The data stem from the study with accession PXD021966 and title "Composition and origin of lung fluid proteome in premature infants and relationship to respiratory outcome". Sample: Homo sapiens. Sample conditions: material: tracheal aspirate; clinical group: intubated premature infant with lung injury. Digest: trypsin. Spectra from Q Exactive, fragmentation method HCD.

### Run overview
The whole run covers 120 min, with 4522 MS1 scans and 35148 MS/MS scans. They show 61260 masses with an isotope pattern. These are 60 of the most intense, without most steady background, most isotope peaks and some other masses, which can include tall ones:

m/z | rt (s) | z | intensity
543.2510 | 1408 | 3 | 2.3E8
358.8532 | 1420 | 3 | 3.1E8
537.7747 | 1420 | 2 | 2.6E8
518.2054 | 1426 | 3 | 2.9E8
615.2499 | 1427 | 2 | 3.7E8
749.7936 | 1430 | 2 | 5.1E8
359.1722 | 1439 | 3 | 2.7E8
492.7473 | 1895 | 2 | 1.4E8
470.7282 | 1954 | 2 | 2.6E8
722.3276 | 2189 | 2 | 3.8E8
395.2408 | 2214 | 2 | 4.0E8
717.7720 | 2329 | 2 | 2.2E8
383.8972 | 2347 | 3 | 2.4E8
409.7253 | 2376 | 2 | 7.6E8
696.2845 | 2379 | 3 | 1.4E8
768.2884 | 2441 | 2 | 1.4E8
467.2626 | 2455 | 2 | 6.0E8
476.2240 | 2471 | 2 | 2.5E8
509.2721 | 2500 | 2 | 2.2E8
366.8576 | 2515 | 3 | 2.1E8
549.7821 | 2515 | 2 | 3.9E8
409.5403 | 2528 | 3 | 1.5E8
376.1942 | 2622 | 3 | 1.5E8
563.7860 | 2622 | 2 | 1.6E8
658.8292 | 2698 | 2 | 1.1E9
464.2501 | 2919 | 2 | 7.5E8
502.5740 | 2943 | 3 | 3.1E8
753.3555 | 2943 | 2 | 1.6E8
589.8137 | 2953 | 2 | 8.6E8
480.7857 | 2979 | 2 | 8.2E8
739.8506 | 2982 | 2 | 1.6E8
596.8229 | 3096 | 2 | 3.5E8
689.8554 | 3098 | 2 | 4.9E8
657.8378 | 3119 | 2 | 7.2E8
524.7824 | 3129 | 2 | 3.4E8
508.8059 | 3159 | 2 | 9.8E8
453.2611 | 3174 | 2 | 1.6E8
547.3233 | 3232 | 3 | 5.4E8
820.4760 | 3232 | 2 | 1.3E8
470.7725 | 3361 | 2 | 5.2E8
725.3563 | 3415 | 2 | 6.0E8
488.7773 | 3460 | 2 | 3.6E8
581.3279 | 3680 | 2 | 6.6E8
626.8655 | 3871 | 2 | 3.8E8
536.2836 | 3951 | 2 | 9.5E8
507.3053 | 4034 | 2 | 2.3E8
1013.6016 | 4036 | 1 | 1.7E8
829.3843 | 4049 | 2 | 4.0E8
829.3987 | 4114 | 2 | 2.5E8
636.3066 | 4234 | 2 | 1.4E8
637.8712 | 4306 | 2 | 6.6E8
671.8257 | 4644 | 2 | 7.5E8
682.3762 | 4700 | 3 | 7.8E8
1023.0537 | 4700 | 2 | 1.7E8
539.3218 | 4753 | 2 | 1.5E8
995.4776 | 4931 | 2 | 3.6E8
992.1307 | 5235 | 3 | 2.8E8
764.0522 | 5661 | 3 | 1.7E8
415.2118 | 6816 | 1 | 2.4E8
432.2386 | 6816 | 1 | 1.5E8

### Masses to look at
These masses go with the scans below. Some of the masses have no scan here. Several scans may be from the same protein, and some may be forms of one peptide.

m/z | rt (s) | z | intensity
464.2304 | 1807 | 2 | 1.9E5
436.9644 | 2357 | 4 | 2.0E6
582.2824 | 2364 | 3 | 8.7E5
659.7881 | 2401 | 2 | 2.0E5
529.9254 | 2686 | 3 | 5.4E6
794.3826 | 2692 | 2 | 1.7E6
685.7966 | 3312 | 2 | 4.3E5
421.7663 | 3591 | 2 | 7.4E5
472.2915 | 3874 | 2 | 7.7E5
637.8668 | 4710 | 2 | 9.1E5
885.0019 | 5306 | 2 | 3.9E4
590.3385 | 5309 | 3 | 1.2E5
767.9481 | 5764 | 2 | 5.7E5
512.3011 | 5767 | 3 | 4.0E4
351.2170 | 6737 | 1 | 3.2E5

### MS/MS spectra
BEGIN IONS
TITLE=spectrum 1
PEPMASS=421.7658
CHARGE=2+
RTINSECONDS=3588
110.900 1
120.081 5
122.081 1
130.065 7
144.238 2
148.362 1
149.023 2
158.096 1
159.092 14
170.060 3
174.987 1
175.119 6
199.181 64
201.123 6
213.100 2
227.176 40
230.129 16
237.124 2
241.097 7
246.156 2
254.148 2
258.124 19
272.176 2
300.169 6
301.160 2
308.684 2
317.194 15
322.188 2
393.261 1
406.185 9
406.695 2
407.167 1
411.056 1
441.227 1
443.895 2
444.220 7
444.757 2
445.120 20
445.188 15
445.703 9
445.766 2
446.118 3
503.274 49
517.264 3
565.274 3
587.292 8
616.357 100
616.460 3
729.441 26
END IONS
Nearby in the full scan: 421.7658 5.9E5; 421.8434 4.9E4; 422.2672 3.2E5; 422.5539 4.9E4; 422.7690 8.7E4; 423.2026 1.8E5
Interpreted peaks: 175.119 y1 +R, 246.156 y2 +A, 317.194 y3 +A, 503.274 y4 +W, 616.357 y5 +L, 308.684 y5^2, 729.441 y6 +L, 227.176 b2 +IL, 300.169 y3-NH3, 199.181 a2, 230.129 internal WA-CO, 258.124 internal WA, 159.092 imm W
Hits:
1. ILLWAAR	0.99
Protein: Alpha-fetoprotein (AFP, P02771)

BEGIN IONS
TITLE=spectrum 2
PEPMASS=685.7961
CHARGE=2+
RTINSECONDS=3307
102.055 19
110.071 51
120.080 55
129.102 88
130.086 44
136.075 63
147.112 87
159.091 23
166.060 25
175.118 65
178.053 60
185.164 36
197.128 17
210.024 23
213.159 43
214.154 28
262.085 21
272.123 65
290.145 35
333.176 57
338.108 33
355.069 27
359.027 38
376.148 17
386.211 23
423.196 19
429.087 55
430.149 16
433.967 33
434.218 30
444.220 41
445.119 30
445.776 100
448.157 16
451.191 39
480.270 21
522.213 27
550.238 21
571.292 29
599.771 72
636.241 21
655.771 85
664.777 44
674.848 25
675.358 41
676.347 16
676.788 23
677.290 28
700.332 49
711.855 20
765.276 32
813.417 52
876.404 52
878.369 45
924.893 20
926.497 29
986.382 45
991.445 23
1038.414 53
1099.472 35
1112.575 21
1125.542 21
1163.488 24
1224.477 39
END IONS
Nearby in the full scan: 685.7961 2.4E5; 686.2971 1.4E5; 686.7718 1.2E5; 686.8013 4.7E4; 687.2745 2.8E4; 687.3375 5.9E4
Interpreted peaks: 147.112 y1 +K, 333.176 y3 +GE, 986.382 y8, 1099.472 y9 +L, 550.238 y9^2, 599.771 y10^2 +V, 272.123 b3 +GDV, 1038.414 b9, 1224.477 b11 +GE, 129.102 y1-H2O, 130.086 y1-NH3, 676.788 parent-H2O^2, 102.055 imm E, 677.290 parent-H2O^2 iso1
Hits:
1. GDVLDC[+57.0215]LQDGEK and a sodium ion in place of a proton (+21.982 Da), position not fixed by the fragments	0.40
Protein: Alpha-fetoprotein (AFP, P02771), if the peptide is right

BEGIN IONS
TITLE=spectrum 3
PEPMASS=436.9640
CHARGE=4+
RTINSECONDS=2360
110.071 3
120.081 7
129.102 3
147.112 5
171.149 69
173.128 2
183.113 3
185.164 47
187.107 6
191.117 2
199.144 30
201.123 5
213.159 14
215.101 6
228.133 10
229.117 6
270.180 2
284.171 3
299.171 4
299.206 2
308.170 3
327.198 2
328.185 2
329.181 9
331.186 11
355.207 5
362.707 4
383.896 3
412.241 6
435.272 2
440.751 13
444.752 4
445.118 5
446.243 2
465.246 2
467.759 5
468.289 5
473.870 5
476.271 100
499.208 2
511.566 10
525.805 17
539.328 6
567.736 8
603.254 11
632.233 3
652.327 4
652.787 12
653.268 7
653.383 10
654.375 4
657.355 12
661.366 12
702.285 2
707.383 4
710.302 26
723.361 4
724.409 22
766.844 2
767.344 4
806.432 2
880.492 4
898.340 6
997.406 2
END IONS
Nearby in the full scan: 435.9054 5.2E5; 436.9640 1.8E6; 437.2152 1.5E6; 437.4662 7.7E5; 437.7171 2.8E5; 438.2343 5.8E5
Interpreted peaks: 632.233 y4, 898.340 y6 +HE, 997.406 y7 +V, 499.208 y7^2, 567.736 y8^2 +H, 603.254 y9^2 +A, 652.787 y10^2 +V, 710.302 y11^2 +D, 473.870 y11^3, 766.844 y12^2 +L, 511.566 y12^3, 213.159 b2 +LV, 185.164 a2, 308.170 internal VAH, 328.185 internal VLD, 110.071 imm H
Hits:
1. LVLDVAHVHEHC[+57.0215]C[+57.0215]R	0.99
Protein: Alpha-fetoprotein (AFP, P02771)

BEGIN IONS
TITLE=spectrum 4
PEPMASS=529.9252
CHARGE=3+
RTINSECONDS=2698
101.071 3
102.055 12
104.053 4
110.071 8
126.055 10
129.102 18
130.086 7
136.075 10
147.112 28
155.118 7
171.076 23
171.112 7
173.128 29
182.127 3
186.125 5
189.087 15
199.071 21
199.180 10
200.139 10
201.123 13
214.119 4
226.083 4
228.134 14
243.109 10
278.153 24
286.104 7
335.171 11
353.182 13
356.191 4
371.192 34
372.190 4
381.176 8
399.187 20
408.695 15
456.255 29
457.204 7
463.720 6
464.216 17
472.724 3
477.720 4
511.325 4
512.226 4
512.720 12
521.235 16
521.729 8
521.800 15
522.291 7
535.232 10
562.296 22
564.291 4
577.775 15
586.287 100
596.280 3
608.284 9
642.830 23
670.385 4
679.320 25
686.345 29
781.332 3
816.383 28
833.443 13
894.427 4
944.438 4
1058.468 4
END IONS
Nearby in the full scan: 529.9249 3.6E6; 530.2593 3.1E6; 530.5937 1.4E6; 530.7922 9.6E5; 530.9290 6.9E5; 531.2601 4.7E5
Interpreted peaks: 147.112 y1 +K, 278.153 y2 +M, 608.284 y5 +C[+57.0215]AV, 679.320 y6 +A, 816.383 y7 +H, 408.695 y7^2, 944.438 y8 +Q, 472.724 y8^2, 586.287 y10^2 +LN, 642.830 y11^2 +L, 686.345 y12^2 +S, 129.102 y1-H2O, 130.086 y1-NH3, 521.235 y9-NH3^2, 577.775 y10-NH3^2, 199.071 b2-H2O, 286.104 b3-H2O, 399.187 b4-H2O, 102.055 a1, 189.087 a2, 171.112 internal AV, 173.128 internal SL-CO, 200.139 internal LN-CO, 201.123 internal SL, 228.134 internal LN, 243.109 internal NQ, 356.191 internal LNQ, 101.071 imm Q, 104.053 imm M, 110.071 imm H
Hits:
1. ESSLLNQHAC[+57.0215]AVMK	0.99
Protein: Alpha-fetoprotein (AFP, P02771)

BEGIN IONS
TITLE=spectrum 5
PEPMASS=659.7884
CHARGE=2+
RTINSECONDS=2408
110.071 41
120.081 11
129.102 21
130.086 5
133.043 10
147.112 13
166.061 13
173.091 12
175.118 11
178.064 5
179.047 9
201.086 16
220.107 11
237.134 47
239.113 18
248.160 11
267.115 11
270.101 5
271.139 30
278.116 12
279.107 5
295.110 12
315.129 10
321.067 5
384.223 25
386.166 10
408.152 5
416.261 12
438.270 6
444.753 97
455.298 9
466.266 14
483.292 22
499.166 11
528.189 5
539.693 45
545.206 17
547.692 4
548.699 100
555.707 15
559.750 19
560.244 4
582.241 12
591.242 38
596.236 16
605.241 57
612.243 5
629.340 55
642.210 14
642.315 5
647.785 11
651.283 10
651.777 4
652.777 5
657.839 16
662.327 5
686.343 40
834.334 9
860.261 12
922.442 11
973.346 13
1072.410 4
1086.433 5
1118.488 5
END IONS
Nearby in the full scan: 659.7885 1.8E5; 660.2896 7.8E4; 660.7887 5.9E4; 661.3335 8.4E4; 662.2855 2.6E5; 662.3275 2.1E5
Interpreted peaks: 147.112 y1 +K, 248.160 y2 +T, 834.334 y6, 1118.488 y9 +NAV, 559.750 y9^2, 201.086 b2 +AE, 315.129 b3 +N, 386.166 b4 +A, 129.102 y1-H2O, 130.086 y1-NH3, 173.091 a2, 120.081 imm F, 133.043 imm C(cam)
Hits:
1. AENAVEC[+57.0215]FQTK and a sodium ion in place of a proton (+21.982 Da), position not fixed by the fragments	0.40
Protein: Alpha-fetoprotein (AFP, P02771), if the peptide is right

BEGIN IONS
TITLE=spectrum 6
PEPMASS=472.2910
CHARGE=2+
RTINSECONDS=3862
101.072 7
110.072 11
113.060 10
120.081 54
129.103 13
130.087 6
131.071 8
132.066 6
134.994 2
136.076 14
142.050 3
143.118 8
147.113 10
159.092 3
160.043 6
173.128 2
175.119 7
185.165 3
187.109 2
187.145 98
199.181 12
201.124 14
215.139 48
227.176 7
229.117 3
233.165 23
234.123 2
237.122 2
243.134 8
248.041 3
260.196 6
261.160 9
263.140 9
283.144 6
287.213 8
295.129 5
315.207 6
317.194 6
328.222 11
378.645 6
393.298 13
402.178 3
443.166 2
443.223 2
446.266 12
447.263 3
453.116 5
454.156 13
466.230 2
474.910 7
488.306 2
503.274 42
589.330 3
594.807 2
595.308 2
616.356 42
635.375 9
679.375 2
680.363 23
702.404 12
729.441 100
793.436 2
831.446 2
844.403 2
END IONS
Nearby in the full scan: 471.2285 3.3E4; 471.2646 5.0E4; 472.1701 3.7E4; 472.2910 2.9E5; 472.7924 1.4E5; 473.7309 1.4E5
Against scan 1, this peptide measures about 101.05 Da heavier. The peaks in common include scan 1's y1, y3, y4, y5 and y6. Moved by the same mass: that scan's b2 to 328.222 (b3 here).
Interpreted peaks: 175.119 y1 +R, 317.194 y3 +AA, 503.274 y4 +W, 616.356 y5 +L, 729.441 y6 +L, 215.139 b2 +TI, 328.222 b3 +L, 187.145 a2, 199.181 internal IL-CO, 227.176 internal IL, 159.092 imm W
Hits:
1. TILLWAAR	0.98
Protein: Alpha-fetoprotein (AFP, P02771)

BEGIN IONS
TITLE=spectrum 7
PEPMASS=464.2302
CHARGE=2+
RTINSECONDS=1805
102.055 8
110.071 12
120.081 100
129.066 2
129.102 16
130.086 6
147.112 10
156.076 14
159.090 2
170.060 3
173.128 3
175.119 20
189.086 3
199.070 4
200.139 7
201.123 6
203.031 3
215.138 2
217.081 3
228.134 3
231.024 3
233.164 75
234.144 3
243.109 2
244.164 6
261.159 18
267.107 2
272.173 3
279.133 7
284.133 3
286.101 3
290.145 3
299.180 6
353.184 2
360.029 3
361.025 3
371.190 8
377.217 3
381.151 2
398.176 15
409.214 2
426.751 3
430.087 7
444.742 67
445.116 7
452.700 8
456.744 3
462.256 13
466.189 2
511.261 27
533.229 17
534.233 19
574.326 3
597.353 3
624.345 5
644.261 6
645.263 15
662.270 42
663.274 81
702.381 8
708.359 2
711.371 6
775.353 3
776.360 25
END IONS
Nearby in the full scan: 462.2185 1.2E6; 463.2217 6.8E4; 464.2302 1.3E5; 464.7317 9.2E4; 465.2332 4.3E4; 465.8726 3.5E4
Interpreted peaks: 156.076 y1 +H, 284.133 y2 +Q, 398.176 y3 +N, 511.261 y4 +L, 624.345 y5 +L, 711.371 y6 +S, 217.081 b2 +ES, 267.107 y2-NH3, 381.151 y3-NH3, 199.070 b2-H2O, 286.101 b3-H2O, 102.055 a1, 189.086 a2, 110.071 imm H
Hits:
1. ESSLLNQH	0.90
Protein: Alpha-fetoprotein (AFP, P02771)

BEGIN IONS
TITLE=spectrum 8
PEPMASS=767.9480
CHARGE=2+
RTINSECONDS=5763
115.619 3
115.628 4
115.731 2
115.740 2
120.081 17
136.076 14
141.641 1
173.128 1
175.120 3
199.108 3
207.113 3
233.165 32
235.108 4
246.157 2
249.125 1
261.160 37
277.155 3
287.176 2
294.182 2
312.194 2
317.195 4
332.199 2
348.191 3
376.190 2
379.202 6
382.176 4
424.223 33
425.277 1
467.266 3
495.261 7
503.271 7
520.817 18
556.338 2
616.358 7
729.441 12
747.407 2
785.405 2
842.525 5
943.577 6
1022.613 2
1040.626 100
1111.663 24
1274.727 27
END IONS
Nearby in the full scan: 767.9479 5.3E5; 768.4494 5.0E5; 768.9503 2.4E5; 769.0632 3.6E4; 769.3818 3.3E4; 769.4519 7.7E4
Against scan 6, the neutral mass is about 591.31 Da heavier. Recurring here: scan 6's y1, y3, y4, y5 and y6.
Interpreted peaks: 175.120 y1 +R, 246.157 y2 +A, 317.195 y3 +A, 503.271 y4 +W, 616.358 y5 +L, 729.441 y6 +L, 842.525 y7 +I, 943.577 y8 +T, 1040.626 y9 +P, 520.817 y9^2, 1111.663 y10 +A, 556.338 y10^2, 1274.727 y11 +Y, 261.160 b2 +FL, 424.223 b3 +Y, 495.261 b4 +A, 1022.613 y9-H2O, 233.165 a2, 467.266 a4, 199.108 internal PT, 207.113 internal YA-CO, 235.108 internal YA, 277.155 internal LY, 294.182 internal PTI-H2O, 312.194 internal PTI, 348.191 internal LYA, 425.277 internal PTIL, 120.081 imm F, 136.076 imm Y
Hits:
1. FLYAPTILLWAAR	0.99
Protein: Alpha-fetoprotein (AFP, P02771)

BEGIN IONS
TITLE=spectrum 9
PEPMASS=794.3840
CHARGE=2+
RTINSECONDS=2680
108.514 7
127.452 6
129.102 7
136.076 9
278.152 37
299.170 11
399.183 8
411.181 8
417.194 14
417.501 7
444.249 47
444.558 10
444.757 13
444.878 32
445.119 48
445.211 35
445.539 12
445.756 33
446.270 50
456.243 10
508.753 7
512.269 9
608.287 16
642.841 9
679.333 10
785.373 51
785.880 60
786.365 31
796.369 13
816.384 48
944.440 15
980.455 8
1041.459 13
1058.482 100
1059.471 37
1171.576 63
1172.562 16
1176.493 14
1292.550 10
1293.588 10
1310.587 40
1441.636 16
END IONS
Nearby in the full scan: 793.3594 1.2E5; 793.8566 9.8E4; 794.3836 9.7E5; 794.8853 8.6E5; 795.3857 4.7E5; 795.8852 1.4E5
Same neutral mass as scan 4, in a different charge state and at about the same time. Recurring here: that scan's y2, y5, y6, y7, y8 and y11^2.
Interpreted peaks: 278.152 y2 +MK, 608.287 y5 +C[+57.0215]AV, 679.333 y6 +A, 816.384 y7 +H, 944.440 y8 +Q, 1058.482 y9 +N, 1171.576 y10 +L, 642.841 y11^2 +L, 417.194 b4, 1441.636 b13, 129.102 y1-H2O, 1041.459 y9-NH3, 399.183 b4-H2O, 512.269 b5-H2O, 1293.588 b12-NH3, 785.373 parent-H2O^2, 785.880 parent-NH3^2
Hits:
1. ESSLLNQHAC[+57.0215]AVMK	0.99
Protein: Alpha-fetoprotein (AFP, P02771)

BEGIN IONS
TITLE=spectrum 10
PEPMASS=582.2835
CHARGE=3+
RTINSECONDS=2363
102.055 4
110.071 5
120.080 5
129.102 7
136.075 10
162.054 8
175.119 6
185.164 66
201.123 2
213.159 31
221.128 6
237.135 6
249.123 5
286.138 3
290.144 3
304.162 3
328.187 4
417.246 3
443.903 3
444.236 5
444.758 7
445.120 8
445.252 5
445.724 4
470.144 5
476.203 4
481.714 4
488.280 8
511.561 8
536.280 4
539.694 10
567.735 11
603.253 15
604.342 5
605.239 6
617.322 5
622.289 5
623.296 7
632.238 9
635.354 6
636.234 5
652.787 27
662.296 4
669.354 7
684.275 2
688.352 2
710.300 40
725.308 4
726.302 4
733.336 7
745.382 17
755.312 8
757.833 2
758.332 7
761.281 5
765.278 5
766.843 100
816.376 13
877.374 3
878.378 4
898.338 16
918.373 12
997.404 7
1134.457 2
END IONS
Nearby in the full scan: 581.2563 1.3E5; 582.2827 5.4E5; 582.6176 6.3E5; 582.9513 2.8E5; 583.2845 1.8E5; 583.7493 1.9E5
The same neutral mass as scan 3, in a different charge state and at about the same time. Shared peaks include that scan's y6, y7, y8^2, y9^2, y10^2, y11^2, y12^2 and y12^3.
Interpreted peaks: 175.119 y1 +R, 632.238 y4 +HC[+57.0215]C[+57.0215], 761.281 y5 +E, 898.338 y6 +H, 997.404 y7 +V, 1134.457 y8 +H, 567.735 y8^2, 603.253 y9^2 +A, 652.787 y10^2 +V, 710.300 y11^2 +D, 766.843 y12^2 +L, 511.561 y12^3, 816.376 y13^2 +V, 213.159 b2 +LV, 757.833 y12-H2O^2, 758.332 y12-NH3^2, 185.164 a2, 237.135 internal HV, 286.138 internal DVA, 328.187 internal VLD, 102.055 imm E, 110.071 imm H
Hits:
1. LVLDVAHVHEHC[+57.0215]C[+57.0215]R	0.99
Protein: Alpha-fetoprotein (AFP, P02771)

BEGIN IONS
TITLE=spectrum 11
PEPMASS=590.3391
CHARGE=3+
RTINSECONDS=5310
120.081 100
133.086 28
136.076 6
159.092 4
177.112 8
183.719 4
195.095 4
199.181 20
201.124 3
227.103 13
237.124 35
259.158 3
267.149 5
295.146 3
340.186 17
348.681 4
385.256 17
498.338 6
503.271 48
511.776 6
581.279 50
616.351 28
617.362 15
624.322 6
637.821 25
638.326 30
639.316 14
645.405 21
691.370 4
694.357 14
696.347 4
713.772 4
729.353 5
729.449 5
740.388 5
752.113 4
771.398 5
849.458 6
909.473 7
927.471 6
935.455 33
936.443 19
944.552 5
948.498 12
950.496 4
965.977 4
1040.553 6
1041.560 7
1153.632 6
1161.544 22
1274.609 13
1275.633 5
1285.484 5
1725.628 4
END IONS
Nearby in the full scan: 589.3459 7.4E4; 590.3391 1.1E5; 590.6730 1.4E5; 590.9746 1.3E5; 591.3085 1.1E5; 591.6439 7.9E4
Relative to scan 8, this peptide measures about 234.11 Da heavier. Recurring here: scan 8's y4, y5 and y6.
Interpreted peaks: 503.271 y4, 616.351 y5 +L, 729.449 y6 +L, 927.471 b8, 1040.553 b9 +I, 1153.632 b10 +L, 909.473 b8-H2O, 511.776 b9-H2O^2, 120.081 imm F, 136.076 imm Y, 159.092 imm W, 1041.560 b9 iso1
Hits:
1. HPFLYAPTILLWAAR	0.90
Protein: Alpha-fetoprotein (AFP, P02771)

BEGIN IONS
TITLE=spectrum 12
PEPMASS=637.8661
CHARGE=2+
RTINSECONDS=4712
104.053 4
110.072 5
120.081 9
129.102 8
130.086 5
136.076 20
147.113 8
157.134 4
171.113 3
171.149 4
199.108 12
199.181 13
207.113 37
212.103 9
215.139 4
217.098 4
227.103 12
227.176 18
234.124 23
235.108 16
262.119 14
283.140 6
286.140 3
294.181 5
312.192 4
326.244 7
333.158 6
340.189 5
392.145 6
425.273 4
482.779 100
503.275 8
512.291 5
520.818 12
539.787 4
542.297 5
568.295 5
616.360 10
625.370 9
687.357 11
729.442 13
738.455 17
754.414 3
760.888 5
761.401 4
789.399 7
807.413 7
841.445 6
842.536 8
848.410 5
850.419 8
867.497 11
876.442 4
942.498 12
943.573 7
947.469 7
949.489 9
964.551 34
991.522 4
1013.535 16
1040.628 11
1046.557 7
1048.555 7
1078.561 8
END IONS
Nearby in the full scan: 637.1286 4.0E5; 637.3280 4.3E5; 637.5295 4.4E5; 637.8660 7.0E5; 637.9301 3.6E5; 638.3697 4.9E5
Against scan 8, the neutral mass is about 260.16 Da lighter. Shared peaks include that scan's y4, y5, y6, y7, y8, y9 and y9^2.
Interpreted peaks: 503.275 y4, 616.360 y5 +L, 729.442 y6 +L, 842.536 y7 +I, 943.573 y8 +T, 1040.628 y9 +P, 520.818 y9^2, 235.108 b2 +YA, 217.098 b2-H2O, 207.113 a2, 294.181 internal PTI-H2O, 312.192 internal PTI, 136.076 imm Y
Hits:
1. YAPTILLWAAR	0.99
Protein: Alpha-fetoprotein (AFP, P02771)

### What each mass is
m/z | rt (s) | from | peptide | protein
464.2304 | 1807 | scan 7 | ESSLLNQH | AFP
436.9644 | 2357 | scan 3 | LVLDVAHVHEHC[+57.0215]C[+57.0215]R | AFP
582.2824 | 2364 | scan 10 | LVLDVAHVHEHC[+57.0215]C[+57.0215]R | AFP
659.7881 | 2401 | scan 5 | AENAVEC[+57.0215]FQTK with a sodium ion in place of a proton (+21.982 Da) (unlocalised) (only a guess) | AFP, if the peptide is right
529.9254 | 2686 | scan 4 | ESSLLNQHAC[+57.0215]AVMK | AFP
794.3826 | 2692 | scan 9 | ESSLLNQHAC[+57.0215]AVMK | AFP
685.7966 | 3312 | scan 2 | GDVLDC[+57.0215]LQDGEK + a sodium ion in place of a proton (+21.982 Da) (site open) (only a guess) | AFP, if the peptide is right
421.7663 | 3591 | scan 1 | ILLWAAR | AFP
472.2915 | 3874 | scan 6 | TILLWAAR | AFP
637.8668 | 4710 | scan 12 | YAPTILLWAAR | AFP
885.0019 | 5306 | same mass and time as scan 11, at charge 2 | HPFLYAPTILLWAAR | AFP
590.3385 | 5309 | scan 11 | HPFLYAPTILLWAAR | AFP
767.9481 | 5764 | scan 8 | FLYAPTILLWAAR | AFP
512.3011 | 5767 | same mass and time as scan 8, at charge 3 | FLYAPTILLWAAR | AFP
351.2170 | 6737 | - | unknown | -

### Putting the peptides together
- Scans 1, 3, 4, 6, 7, 8, 9, 10, 11 and 12: 8 peptides of Alpha-fetoprotein (AFP, P02771). These scans cover residues 170-184, 215-228 and 258-271 of its 609 residues. Scans 2 and 5 may belong here too.